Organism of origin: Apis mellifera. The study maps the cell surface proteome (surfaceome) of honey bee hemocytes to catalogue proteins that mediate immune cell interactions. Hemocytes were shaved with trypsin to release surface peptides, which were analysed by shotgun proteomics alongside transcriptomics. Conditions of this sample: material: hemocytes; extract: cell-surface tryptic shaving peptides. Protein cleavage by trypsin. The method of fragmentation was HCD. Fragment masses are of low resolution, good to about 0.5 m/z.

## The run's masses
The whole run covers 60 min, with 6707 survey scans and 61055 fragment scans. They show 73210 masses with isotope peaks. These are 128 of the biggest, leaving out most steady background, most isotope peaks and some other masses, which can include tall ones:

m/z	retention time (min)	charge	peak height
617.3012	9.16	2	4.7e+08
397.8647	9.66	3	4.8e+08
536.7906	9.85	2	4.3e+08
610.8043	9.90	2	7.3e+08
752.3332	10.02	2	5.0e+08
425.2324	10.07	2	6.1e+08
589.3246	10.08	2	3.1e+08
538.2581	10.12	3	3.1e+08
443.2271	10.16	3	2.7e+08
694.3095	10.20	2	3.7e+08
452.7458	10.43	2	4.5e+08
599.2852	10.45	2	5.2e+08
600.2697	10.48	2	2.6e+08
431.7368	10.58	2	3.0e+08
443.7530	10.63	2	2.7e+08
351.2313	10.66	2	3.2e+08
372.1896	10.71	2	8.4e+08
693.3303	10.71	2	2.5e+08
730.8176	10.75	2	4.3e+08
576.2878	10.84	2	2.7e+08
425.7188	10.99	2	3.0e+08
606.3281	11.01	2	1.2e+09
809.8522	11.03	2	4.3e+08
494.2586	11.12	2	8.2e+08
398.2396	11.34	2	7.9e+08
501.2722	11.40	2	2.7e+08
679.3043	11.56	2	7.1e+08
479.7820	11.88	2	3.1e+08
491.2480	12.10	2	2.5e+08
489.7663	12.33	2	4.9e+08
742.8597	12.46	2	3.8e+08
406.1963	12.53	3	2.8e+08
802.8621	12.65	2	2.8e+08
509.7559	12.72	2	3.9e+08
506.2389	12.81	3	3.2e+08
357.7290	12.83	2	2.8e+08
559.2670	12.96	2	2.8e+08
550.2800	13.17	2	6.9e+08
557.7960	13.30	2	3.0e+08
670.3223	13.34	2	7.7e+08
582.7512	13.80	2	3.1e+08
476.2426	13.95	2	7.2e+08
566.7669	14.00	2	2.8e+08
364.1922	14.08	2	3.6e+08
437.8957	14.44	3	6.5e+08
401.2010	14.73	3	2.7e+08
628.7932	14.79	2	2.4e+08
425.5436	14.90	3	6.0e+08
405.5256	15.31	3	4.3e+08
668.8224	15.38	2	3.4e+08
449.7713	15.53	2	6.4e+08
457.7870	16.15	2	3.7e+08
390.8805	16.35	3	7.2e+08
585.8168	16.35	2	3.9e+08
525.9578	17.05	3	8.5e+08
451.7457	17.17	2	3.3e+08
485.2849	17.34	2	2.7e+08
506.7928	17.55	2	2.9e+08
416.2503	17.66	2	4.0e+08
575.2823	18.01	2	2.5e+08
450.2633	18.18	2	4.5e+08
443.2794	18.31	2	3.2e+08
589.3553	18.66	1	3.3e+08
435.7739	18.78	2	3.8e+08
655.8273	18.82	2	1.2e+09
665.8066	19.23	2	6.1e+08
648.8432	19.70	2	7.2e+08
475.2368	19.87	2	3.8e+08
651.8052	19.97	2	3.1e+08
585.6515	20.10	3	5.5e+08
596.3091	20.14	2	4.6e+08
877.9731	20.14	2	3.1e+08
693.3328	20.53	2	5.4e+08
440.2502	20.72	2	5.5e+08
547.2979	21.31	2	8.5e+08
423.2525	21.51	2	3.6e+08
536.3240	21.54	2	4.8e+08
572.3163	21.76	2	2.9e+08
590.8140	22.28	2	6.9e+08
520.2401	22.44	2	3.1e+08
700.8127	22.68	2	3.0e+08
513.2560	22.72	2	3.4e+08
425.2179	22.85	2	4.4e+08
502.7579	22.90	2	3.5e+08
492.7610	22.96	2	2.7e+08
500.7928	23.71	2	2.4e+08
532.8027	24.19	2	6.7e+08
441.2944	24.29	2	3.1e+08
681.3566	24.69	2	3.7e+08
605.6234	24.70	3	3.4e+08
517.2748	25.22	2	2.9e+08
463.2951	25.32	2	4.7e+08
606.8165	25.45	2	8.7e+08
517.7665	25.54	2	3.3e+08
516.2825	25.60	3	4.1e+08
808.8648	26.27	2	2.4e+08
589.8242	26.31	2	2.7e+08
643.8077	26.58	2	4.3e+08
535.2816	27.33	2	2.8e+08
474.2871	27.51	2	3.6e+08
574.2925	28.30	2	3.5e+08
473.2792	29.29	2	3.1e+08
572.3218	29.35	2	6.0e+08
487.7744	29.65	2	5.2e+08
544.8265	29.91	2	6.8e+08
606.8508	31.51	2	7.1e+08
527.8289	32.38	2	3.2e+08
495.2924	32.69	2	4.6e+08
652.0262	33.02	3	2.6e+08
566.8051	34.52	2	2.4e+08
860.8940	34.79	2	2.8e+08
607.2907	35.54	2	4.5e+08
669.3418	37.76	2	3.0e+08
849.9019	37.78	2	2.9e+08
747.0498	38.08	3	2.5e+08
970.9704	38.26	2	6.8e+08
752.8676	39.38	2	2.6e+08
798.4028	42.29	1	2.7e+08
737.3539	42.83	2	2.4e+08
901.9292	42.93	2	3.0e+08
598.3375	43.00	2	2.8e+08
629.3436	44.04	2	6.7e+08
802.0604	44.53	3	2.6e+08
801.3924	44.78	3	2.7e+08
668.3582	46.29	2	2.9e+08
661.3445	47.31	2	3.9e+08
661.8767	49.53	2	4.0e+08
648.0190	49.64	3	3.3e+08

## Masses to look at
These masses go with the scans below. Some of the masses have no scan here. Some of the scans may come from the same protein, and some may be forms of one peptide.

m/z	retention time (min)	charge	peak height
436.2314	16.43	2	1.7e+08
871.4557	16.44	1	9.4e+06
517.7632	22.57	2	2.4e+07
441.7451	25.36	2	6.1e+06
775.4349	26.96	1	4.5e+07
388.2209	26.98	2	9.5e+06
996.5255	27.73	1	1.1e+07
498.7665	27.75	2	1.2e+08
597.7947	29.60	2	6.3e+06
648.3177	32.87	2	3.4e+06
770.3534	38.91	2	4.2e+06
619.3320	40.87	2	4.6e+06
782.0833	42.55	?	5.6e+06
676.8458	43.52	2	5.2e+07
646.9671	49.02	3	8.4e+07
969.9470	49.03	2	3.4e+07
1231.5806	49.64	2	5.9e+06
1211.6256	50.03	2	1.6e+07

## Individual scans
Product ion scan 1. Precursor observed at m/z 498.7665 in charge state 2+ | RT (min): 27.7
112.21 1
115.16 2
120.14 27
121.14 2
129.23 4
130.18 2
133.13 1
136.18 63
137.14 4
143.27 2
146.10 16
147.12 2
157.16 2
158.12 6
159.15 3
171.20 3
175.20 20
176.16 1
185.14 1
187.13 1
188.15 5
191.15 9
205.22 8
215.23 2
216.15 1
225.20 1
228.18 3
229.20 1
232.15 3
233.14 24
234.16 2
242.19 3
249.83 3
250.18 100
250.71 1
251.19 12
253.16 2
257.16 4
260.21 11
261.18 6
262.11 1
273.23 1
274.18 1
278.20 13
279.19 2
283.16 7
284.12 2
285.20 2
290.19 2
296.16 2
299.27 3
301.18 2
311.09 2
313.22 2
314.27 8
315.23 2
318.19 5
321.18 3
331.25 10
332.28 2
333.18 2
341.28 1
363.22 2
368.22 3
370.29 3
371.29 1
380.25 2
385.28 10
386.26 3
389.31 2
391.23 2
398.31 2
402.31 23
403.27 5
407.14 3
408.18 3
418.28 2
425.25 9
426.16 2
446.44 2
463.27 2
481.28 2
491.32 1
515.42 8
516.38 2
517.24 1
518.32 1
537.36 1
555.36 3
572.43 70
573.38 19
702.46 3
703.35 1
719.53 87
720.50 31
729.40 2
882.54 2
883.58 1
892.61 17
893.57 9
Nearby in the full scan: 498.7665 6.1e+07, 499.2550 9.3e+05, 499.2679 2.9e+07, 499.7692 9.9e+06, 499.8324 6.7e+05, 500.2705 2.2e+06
Candidate peptides:
#1 NYFGIAGVR (99%)
Assigned peaks: 175.20: y1, 331.25: y3, 402.31: y4, 515.42: y5, 572.43: y6, 719.53: y7, 882.54: y8, 278.20: b2, 425.25: b3, 157.16: y1-18, 158.12: y1-17, 257.16: y2-17, 314.27: y3-17, 385.28: y4-17, 555.36: y6-17, 702.46: y7-17, 260.21: b2-18, 408.18: b3-17, 250.18: a2, 120.14: immonium F, 136.18: immonium Y, 386.26: y4-17 M+1, 403.27: y4 M+1, 426.16: b3 M+1, 516.38: y5 M+1, 573.38: y6 M+1, 703.35: y7-17 M+1, 720.50: y7 M+1, 883.58: y8 M+1

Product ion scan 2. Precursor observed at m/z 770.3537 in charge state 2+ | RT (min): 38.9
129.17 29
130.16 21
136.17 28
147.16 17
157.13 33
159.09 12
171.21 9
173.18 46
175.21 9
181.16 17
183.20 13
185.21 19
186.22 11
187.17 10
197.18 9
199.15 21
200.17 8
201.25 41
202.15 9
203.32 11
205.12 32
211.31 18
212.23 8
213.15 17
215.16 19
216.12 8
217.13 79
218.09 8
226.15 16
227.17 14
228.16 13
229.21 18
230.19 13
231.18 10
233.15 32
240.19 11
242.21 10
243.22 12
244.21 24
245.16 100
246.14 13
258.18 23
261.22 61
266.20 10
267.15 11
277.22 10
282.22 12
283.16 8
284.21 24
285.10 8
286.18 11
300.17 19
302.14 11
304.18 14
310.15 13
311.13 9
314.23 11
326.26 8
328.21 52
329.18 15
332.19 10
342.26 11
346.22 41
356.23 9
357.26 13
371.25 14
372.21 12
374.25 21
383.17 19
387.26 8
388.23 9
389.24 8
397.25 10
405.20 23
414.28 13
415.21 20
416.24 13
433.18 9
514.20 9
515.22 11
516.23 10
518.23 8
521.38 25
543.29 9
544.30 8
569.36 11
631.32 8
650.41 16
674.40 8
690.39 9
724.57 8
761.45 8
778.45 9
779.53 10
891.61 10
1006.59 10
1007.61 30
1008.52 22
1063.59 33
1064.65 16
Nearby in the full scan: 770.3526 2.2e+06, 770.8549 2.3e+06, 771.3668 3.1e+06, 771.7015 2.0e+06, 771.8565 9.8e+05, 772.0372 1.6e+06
Candidate peptides:
#1 DETMGDIQEFINK (99%)
Assigned peaks: 147.16: y1, 261.22: y2, 374.25: y3, 521.38: y4, 650.41: y5, 778.45: y6, 891.61: y7, 1006.59: y8, 1063.59: y9, 245.16: b2, 346.22: b3, 129.17: y1-18, 243.22: y2-18, 244.21: y2-17, 357.26: y3-17, 328.21: b3-18, 631.32: b6-18, 217.13: a2, 1064.65: y9 M+1

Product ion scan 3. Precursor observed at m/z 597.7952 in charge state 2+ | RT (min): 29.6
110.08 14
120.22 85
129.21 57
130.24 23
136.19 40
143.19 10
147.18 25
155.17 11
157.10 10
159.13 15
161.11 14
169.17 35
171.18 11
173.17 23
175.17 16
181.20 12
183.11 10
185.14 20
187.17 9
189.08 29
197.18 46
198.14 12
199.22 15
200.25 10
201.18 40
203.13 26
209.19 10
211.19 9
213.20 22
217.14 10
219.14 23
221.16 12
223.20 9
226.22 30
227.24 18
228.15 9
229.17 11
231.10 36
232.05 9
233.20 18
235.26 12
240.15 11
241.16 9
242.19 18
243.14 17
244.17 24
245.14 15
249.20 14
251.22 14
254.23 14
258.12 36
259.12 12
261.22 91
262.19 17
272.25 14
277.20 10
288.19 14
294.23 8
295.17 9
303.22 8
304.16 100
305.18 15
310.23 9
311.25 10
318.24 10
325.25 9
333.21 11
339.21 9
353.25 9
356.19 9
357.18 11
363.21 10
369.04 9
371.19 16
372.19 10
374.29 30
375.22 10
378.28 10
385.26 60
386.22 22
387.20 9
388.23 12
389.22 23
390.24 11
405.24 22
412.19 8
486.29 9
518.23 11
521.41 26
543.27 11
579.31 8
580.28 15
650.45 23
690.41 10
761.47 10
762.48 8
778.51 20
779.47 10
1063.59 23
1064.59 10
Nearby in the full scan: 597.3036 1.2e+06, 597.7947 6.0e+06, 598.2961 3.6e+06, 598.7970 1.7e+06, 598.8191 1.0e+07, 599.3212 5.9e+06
Relative to scan 2, the neutral mass is about 345.12 Da lighter. The peaks in common include that scan's y1, y2, y3, y4, y5, y6 and y9.
Candidate peptides:
#1 MGDIQEFINK (99%)
Assigned peaks: 147.18: y1, 261.22: y2, 374.29: y3, 521.41: y4, 650.45: y5, 778.51: y6, 1063.59: y9, 189.08: b2, 304.16: b3, 129.21: y1-18, 244.17: y2-17, 761.47: y6-17, 171.18: b2-18, 161.11: a2, 389.22: a4, 120.22: immonium F, 375.22: y3 M+1, 779.47: y6 M+1, 1064.59: y9 M+1

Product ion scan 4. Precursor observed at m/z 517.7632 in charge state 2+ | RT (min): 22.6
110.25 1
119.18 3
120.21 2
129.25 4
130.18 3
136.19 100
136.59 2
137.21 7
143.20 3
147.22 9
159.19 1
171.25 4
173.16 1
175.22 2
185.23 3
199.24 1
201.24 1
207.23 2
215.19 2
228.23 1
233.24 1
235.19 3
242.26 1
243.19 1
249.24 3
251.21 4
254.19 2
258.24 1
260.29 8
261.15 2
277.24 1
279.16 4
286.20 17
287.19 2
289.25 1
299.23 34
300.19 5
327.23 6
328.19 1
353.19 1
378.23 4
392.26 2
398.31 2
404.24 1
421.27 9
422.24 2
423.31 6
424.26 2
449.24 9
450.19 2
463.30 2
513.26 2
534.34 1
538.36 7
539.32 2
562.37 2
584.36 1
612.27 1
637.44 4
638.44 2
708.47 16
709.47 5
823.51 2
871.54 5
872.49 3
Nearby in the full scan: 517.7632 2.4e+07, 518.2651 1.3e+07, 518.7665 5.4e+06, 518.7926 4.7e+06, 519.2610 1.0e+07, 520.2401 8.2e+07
Candidate peptides:
#1 YYAVDYIK (99%)
Assigned peaks: 147.22: y1, 260.29: y2, 423.31: y3, 538.36: y4, 637.44: y5, 708.47: y6, 871.54: y7, 327.23: b2, 129.25: y1-18, 299.23: a2, 424.26: y3 M+1, 539.32: y4 M+1, 638.44: y5 M+1, 709.47: y6 M+1, 872.49: y7 M+1

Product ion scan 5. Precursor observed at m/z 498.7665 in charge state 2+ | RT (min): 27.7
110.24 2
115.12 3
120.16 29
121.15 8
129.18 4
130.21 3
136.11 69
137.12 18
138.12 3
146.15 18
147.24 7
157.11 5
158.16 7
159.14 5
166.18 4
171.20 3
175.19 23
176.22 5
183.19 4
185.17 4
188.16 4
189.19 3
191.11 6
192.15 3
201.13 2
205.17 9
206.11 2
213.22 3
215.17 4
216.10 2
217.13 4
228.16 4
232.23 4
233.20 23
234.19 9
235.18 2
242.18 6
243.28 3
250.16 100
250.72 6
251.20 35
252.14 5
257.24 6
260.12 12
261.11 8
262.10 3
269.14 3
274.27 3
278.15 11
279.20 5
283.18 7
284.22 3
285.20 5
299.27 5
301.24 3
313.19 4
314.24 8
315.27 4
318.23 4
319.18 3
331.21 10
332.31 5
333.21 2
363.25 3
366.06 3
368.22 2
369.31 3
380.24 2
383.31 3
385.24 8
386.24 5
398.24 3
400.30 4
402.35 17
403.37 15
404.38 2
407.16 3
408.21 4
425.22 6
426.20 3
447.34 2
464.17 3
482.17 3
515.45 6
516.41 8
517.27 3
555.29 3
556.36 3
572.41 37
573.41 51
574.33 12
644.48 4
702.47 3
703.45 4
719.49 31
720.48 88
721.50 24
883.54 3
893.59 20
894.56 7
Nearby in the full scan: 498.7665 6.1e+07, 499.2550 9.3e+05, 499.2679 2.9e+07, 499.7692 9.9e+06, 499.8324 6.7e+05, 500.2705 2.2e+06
Same precursor as scan 1 and at about the same time. The peaks in common include scan 1's b2, b3, y1, y3, y4, y5, y6 and y7.
Candidate peptides:
#1 NYFGIAGVR (99%)
Assigned peaks: 175.19: y1, 274.27: y2, 331.21: y3, 402.35: y4, 515.45: y5, 572.41: y6, 719.49: y7, 278.15: b2, 425.22: b3, 482.17: b4, 157.11: y1-18, 158.16: y1-17, 257.24: y2-17, 314.24: y3-17, 385.24: y4-17, 702.47: y7-17, 260.12: b2-18, 407.16: b3-18, 408.21: b3-17, 250.16: a2, 120.16: immonium F, 136.11: immonium Y

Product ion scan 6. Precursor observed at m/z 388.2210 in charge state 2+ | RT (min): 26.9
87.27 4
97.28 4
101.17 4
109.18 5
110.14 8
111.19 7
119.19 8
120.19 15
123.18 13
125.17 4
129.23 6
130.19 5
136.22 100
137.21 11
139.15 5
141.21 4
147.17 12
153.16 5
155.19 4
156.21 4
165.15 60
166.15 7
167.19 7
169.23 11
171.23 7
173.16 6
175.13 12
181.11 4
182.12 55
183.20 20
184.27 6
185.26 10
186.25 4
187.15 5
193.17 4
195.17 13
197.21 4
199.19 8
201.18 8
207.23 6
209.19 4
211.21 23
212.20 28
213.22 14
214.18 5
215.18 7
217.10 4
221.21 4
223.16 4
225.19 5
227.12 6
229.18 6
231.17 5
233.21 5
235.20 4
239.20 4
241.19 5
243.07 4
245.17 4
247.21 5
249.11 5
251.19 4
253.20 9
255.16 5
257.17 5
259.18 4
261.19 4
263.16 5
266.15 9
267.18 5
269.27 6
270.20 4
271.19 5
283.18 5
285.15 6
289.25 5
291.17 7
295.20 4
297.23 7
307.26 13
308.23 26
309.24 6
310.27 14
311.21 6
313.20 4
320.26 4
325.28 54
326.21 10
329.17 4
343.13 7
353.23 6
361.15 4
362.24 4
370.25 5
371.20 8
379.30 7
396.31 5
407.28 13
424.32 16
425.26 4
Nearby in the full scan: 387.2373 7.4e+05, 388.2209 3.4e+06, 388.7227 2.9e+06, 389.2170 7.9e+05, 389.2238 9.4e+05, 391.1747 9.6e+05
Candidate peptides:
#1 NPLVVAY (95%)
Assigned peaks: 182.12: y1, 253.20: y2, 212.20: b2, 325.28: b3, 424.32: b4, 195.17: b2-17, 307.26: b3-18, 308.23: b3-17, 407.28: b4-17, 297.23: a3, 136.22: immonium Y, 425.26: b4 M+1

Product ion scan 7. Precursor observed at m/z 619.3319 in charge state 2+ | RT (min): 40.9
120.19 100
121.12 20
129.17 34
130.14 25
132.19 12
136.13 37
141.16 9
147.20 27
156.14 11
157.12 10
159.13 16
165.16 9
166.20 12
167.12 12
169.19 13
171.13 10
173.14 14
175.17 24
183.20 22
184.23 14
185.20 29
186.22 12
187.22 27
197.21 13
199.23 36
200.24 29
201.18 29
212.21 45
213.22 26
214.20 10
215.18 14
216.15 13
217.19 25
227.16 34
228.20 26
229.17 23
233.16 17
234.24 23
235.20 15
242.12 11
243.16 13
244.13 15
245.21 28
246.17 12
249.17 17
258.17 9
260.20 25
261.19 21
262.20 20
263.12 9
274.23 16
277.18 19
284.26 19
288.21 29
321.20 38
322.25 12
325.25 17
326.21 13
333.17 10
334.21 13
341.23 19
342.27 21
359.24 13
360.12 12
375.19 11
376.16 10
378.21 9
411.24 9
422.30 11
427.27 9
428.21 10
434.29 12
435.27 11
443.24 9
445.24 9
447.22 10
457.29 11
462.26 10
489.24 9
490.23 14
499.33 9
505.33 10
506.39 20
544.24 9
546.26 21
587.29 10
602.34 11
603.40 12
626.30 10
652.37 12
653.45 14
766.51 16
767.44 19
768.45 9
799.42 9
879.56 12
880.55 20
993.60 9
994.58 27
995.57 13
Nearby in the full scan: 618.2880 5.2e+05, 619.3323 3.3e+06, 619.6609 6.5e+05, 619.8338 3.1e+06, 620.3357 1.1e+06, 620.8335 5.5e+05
Candidate peptides:
#1 FPNLNFAISSK (99%)
Assigned peaks: 147.20: y1, 234.24: y2, 321.20: y3, 434.29: y4, 505.33: y5, 652.37: y6, 766.51: y7, 879.56: y8, 993.60: y9, 245.21: b2, 359.24: b3, 129.17: y1-18, 227.16: b2-18, 341.23: b3-18, 342.27: b3-17, 217.19: a2 or y2-17

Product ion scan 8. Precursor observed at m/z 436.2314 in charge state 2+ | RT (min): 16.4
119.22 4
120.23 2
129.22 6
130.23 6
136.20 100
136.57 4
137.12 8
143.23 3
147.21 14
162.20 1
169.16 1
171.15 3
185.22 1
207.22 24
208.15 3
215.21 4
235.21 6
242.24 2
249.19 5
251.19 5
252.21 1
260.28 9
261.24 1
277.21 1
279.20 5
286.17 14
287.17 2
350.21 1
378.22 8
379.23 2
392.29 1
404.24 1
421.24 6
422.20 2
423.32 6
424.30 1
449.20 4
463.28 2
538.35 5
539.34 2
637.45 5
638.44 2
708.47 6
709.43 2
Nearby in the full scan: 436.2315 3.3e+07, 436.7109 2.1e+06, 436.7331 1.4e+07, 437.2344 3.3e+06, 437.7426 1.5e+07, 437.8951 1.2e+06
Against scan 4, the neutral mass is about 163.06 Da lighter. Recurring here: scan 4's y1, y2, y3, y4, y5 and y6.
Candidate peptides:
#1 YAVDYIK (99%)
Assigned peaks: 147.21: y1, 260.28: y2, 423.32: y3, 538.35: y4, 637.45: y5, 708.47: y6, 235.21: b2, 449.20: b4, 129.22: y1-18, 207.22: a2, 421.24: a4, 424.30: y3 M+1, 539.34: y4 M+1, 638.44: y5 M+1, 709.43: y6 M+1

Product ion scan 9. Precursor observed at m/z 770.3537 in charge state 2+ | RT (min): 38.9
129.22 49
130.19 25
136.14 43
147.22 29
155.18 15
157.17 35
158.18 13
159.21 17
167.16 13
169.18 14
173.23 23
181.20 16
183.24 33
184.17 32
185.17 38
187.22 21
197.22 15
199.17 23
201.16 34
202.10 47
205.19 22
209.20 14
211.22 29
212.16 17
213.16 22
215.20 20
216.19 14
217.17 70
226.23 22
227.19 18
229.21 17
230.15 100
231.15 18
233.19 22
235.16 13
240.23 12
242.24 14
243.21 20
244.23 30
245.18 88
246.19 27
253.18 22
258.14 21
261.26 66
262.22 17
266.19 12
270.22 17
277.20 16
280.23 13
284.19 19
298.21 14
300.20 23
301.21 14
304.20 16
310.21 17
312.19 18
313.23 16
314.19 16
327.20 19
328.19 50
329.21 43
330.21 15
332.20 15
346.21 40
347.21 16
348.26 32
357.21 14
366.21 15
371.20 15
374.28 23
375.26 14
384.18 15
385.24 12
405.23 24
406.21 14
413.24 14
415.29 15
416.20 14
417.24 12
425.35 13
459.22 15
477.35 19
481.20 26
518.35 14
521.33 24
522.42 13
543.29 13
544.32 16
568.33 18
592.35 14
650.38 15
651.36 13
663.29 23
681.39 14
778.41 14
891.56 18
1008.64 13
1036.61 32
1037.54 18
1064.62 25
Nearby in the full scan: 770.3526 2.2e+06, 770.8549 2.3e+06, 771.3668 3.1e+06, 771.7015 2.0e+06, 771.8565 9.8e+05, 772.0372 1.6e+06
The same precursor as scan 2 and at about the same time. Shared peaks include that scan's b3, y1, y2, y3, y4, y5, y6 and y7.
Candidate peptides:
#1 DETMGDIQEFINK (99%)
Assigned peaks: 147.22: y1, 261.26: y2, 374.28: y3, 521.33: y4, 650.38: y5, 778.41: y6, 891.56: y7, 245.18: b2, 346.21: b3, 477.35: b4, 129.22: y1-18, 243.21: y2-18, 244.23: y2-17, 328.19: b3-18, 459.22: b4-18, 217.17: a2

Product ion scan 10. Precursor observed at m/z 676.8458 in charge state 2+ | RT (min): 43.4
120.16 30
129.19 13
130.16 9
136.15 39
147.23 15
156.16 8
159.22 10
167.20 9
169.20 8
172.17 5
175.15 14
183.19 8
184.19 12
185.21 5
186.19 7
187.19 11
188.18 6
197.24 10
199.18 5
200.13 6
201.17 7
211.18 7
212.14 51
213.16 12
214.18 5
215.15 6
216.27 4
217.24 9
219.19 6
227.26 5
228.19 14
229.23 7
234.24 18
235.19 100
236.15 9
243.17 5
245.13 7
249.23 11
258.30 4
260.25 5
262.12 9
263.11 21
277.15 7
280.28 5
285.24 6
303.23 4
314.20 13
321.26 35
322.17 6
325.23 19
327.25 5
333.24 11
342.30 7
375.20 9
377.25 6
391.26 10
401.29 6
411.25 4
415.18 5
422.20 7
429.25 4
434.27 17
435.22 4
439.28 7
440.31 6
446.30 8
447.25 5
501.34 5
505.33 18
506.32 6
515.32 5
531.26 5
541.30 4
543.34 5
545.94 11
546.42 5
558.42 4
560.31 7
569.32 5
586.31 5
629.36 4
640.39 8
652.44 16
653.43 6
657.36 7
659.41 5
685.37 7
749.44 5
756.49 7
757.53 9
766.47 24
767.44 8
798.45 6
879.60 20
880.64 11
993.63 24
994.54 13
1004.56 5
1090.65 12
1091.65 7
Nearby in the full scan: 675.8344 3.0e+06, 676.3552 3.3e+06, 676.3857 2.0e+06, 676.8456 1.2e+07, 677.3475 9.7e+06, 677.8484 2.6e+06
Against scan 7, the neutral mass is about 115.03 Da heavier. The peaks in common include that scan's y2, y3, y4, y5, y6, y7, y8 and y9.
Candidate peptides:
#1 DFPNLNFAISSK (99%)
Assigned peaks: 147.23: y1, 234.24: y2, 321.26: y3, 434.27: y4, 505.33: y5, 652.44: y6, 766.47: y7, 879.60: y8, 993.63: y9, 1090.65: y10, 545.94: y10^2, 263.11: b2, 129.19: y1-18, 217.24: y2-17, 303.23: y3-18, 749.44: y7-17, 245.13: b2-18, 342.30: b3-18, 569.32: b5-18, 235.19: a2, 446.30: a4, 1004.56: a9, 120.16: immonium F, 435.22: y4 M+1, 506.32: y5 M+1, 653.43: y6 M+1, 767.44: y7 M+1, 880.64: y8 M+1, 994.54: y9 M+1

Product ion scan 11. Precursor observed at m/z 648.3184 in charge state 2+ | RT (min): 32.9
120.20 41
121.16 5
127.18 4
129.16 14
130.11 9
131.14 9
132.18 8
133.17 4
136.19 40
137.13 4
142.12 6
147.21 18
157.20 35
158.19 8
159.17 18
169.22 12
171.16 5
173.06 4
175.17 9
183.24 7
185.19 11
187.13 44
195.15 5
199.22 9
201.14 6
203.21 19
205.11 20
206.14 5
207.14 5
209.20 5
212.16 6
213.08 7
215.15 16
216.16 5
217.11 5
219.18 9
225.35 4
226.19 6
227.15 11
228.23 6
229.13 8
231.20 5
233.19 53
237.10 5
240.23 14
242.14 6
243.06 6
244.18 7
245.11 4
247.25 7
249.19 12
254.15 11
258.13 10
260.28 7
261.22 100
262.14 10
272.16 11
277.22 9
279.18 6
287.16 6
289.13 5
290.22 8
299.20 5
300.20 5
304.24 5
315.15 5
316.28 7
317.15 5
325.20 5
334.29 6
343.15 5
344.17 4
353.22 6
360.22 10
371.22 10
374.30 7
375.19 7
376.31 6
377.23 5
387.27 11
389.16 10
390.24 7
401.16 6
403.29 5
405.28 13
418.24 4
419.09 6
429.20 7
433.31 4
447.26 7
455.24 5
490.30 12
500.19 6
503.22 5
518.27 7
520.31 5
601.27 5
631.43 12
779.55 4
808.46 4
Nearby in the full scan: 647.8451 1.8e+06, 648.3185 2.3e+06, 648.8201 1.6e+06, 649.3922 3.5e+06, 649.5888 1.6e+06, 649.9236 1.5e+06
Compared with scan 3, the neutral mass is about 101.05 Da heavier. The peaks in common include that scan's y1, y2 and y3. Shifted by that mass: scan 3's b2 to 290.22 (b3 here), b3 to 405.28 (b4 here).
Candidate peptides:
#1 TMGDIQEFINK (99%)
Assigned peaks: 147.21: y1, 261.22: y2, 374.30: y3, 233.19: b2, 290.22: b3, 405.28: b4, 518.27: b5, 129.16: y1-18, 215.15: b2-18, 272.16: b3-18, 387.27: b4-18, 205.11: a2, 120.20: immonium F

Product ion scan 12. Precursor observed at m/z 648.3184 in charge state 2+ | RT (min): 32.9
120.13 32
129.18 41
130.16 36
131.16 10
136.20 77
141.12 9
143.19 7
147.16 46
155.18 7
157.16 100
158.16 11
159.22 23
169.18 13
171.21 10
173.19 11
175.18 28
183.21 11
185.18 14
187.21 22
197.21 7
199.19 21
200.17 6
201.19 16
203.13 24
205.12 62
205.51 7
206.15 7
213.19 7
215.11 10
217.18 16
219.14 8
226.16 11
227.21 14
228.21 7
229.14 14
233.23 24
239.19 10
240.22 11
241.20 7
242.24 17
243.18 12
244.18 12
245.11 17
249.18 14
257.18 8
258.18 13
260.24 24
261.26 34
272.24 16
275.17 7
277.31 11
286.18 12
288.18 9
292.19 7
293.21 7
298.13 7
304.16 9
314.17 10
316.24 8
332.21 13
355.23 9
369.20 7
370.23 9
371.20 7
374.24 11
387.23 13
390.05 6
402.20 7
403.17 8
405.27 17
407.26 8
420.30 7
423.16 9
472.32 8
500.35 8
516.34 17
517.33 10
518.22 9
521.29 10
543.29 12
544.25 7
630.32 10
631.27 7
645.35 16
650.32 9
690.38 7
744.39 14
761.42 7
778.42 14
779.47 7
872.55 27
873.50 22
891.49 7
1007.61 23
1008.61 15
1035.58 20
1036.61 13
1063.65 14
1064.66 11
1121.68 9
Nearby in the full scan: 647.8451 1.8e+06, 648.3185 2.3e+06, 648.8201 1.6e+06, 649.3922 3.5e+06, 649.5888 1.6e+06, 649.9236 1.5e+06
Same precursor as scan 11 and at about the same time. The peaks in common include scan 11's b2, b4, y1, y2 and y3.
Candidate peptides:
#1 TMGDIQEFINK (99%)
Assigned peaks: 147.16: y1, 261.26: y2, 374.24: y3, 521.29: y4, 650.32: y5, 778.42: y6, 891.49: y7, 1063.65: y9, 233.23: b2, 405.27: b4, 1035.58: b9, 129.18: y1-18, 761.42: y6-17, 215.11: b2-18, 272.24: b3-18, 387.23: b4-18, 500.35: b5-18, 205.12: a2, 120.13: immonium F, 779.47: y6 M+1, 1036.61: b9 M+1, 1064.66: y9 M+1

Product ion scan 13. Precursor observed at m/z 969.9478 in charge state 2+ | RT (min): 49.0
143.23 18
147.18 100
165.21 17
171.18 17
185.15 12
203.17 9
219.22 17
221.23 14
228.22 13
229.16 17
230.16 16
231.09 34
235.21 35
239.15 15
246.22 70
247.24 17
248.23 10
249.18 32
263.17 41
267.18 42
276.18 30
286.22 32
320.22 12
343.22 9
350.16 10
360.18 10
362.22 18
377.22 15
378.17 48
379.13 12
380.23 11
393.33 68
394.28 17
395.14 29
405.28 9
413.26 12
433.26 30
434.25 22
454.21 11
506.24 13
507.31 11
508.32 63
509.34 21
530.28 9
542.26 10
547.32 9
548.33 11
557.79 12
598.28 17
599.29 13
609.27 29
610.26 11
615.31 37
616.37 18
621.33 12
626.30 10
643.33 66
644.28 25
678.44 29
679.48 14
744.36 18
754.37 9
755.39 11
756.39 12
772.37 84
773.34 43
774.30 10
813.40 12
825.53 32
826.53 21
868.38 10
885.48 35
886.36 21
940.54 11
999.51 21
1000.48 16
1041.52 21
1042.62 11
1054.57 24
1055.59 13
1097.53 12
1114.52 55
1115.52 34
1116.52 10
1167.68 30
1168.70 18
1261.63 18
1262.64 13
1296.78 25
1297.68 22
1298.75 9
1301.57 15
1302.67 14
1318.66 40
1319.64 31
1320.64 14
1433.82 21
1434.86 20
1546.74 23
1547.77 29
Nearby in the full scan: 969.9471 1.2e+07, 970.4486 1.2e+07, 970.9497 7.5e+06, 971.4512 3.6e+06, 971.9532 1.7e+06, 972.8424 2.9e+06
Candidate peptides:
#1 DDFQHELNDFGIDFVK (99%)
Assigned peaks: 147.18: y1, 246.22: y2, 393.33: y3, 508.32: y4, 621.33: y5, 678.44: y6, 825.53: y7, 940.54: y8, 1054.57: y9, 1167.68: y10, 1296.78: y11, 1433.82: y12, 231.09: b2, 378.17: b3, 506.24: b4, 643.33: b5, 772.37: b6, 885.48: b7, 999.51: b8, 1114.52: b9, 1261.63: b10, 1318.66: b11, 1546.74: b13, 228.22: y2-18, 360.18: b3-18, 626.30: b5-17, 754.37: b6-18, 755.39: b6-17, 868.38: b7-17, 1097.53: b9-17, 1301.57: b11-17, 203.17: a2, 350.16: a3, 615.31: a5, 744.36: a6, 379.13: b3 M+1, 394.28: y3 M+1, 509.34: y4 M+1, 644.28: b5 M+1, 679.48: y6 M+1, 773.34: b6 M+1, 826.53: y7 M+1, 886.36: b7 M+1, 1000.48: b8 M+1, 1055.59: y9 M+1, 1115.52: b9 M+1, 1168.70: y10 M+1, 1262.64: b10 M+1, 1297.68: y11 M+1, 1302.67: b11-17 M+1, 1319.64: b11 M+1, 1434.86: y12 M+1

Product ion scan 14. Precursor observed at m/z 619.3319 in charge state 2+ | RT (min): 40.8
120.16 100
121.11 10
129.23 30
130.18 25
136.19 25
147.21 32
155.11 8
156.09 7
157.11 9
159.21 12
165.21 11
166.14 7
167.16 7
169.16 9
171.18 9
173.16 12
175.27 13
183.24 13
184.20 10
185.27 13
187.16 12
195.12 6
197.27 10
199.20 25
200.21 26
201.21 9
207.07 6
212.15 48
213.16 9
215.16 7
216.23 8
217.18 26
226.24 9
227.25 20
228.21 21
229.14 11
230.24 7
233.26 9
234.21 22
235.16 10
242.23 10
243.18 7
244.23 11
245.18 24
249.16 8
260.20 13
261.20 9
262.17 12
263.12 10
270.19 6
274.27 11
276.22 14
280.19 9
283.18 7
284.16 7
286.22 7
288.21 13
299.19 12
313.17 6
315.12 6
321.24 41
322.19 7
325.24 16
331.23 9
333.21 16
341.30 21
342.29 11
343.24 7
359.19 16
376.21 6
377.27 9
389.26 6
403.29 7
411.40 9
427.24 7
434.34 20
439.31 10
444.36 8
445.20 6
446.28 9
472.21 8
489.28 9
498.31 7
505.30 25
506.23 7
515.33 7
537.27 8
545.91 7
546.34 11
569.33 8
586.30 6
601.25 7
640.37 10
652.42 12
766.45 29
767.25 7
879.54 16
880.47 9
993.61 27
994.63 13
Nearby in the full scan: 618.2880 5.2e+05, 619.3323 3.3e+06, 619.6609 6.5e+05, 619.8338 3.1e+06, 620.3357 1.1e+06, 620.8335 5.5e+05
The same precursor as scan 7 and at about the same time. The peaks in common include scan 7's y2, y3, y4, y5, y6, y7, y8 and y9.
Candidate peptides:
#1 FPNLNFAISSK (99%)
Assigned peaks: 147.21: y1, 234.21: y2, 321.24: y3, 434.34: y4, 505.30: y5, 652.42: y6, 766.45: y7, 879.54: y8, 993.61: y9, 545.91: y10^2, 245.18: b2, 359.19: b3, 472.21: b4, 586.30: b5, 216.23: y2-18, 227.25: b2-18, 341.30: b3-18, 569.33: b5-17, 331.23: a3, 444.36: a4, 217.18: a2 or y2-17, 506.23: y5 M+1, 880.47: y8 M+1, 994.63: y9 M+1

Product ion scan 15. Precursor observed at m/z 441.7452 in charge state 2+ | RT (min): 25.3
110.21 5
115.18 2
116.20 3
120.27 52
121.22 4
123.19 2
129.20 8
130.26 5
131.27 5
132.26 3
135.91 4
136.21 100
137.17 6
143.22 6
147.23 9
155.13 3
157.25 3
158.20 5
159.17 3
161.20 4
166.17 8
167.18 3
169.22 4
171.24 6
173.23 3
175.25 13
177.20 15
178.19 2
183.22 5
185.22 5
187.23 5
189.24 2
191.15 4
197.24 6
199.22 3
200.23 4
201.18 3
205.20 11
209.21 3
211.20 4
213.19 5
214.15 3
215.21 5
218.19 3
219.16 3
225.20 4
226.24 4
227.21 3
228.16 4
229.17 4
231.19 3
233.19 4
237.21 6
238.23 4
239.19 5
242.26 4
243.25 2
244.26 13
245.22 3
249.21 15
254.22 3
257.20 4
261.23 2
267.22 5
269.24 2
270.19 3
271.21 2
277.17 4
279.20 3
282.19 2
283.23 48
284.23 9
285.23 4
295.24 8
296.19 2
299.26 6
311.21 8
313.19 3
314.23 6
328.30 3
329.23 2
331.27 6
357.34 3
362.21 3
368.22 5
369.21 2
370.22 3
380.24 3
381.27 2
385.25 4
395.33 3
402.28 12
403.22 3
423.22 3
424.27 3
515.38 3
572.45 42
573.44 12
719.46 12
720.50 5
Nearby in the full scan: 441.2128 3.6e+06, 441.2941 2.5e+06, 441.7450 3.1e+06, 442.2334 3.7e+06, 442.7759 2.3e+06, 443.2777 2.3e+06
Against scan 1, this peptide measures about 114.04 Da lighter. Recurring here: scan 1's y1, y3, y4, y5, y6 and y7. Moved by the same mass: scan 1's b3 to 311.21 (b2 here).
Candidate peptides:
#1 YFGIAGVR (99%)
Assigned peaks: 175.25: y1, 331.27: y3, 402.28: y4, 515.38: y5, 572.45: y6, 719.46: y7, 311.21: b2, 368.22: b3, 283.23: a2, 120.27: immonium F, 403.22: y4 M+1, 573.44: y6 M+1, 720.50: y7 M+1

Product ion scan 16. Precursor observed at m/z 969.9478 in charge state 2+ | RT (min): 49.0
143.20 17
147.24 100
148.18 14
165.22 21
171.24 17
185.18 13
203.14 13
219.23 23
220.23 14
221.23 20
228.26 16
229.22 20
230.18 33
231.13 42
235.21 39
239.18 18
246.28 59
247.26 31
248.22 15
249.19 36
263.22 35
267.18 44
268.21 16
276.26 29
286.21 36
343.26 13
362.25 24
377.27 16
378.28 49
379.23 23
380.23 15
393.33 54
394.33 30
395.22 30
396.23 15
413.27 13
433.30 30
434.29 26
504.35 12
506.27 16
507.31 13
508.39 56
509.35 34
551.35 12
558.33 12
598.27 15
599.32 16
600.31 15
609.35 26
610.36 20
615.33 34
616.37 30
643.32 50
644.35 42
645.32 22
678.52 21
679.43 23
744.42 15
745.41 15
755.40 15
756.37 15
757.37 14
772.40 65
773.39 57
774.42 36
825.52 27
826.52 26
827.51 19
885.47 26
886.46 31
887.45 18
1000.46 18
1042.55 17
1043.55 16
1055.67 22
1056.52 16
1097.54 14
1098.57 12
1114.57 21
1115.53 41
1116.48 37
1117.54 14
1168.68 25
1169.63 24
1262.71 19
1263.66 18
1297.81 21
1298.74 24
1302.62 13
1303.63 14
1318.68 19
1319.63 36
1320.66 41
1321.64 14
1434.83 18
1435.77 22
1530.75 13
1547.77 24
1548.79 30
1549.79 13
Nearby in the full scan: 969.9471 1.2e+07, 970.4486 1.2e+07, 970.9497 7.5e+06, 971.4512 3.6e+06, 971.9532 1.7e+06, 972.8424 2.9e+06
The same precursor as scan 13 and at about the same time. Shared peaks include scan 13's b9, b11, y1, y2, y3, y4, y6 and y7.
Candidate peptides:
#1 DDFQHELNDFGIDFVK (99%)
Assigned peaks: 147.24: y1, 246.28: y2, 393.33: y3, 508.39: y4, 678.52: y6, 825.52: y7, 231.13: b2, 378.28: b3, 506.27: b4, 643.32: b5, 772.40: b6, 885.47: b7, 1114.57: b9, 1318.68: b11, 228.26: y2-18, 229.22: y2-17, 755.40: b6-17, 1097.54: b9-17, 203.14: a2, 615.33: a5, 744.42: a6

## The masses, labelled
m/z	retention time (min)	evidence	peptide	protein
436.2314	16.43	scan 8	YAVDYIK	Protein disulfide-isomerase (A0A7M7TFL1)
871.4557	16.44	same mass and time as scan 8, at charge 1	YAVDYIK	Protein disulfide-isomerase (A0A7M7TFL1)
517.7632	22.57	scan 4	YYAVDYIK	Protein disulfide-isomerase (A0A7M7TFL1)
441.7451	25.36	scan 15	YFGIAGVR	Protein disulfide-isomerase (A0A7M7TFL1)
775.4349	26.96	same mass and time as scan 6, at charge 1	NPLVVAY	Protein disulfide-isomerase (A0A7M7TFL1)
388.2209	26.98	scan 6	NPLVVAY	Protein disulfide-isomerase (A0A7M7TFL1)
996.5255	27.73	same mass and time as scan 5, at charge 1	NYFGIAGVR	Protein disulfide-isomerase (A0A7M7TFL1)
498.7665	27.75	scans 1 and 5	NYFGIAGVR	Protein disulfide-isomerase (A0A7M7TFL1)
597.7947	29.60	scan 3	MGDIQEFINK	Protein disulfide-isomerase (A0A7M7TFL1)
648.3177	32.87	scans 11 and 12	TMGDIQEFINK	Protein disulfide-isomerase (A0A7M7TFL1)
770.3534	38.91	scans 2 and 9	DETMGDIQEFINK	Protein disulfide-isomerase (A0A7M7TFL1)
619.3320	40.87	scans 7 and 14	FPNLNFAISSK	Protein disulfide-isomerase (A0A7M7TFL1)
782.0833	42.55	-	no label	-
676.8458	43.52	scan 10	DFPNLNFAISSK	Protein disulfide-isomerase (A0A7M7TFL1)
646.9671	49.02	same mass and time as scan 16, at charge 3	DDFQHELNDFGIDFVK	Protein disulfide-isomerase (A0A7M7TFL1)
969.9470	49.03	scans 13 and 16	DDFQHELNDFGIDFVK	Protein disulfide-isomerase (A0A7M7TFL1)
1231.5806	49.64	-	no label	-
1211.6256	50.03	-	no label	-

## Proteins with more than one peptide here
- Scans 1, 2, 3, 4, 5, 6, 7, 8, 9, 10, 11, 12, 13, 14, 15 and 16: 11 peptides of Protein disulfide-isomerase (LOC409911, A0A7M7TFL1). These scans cover residues 219-240, 250-263 and 281-308 of its 490 residues.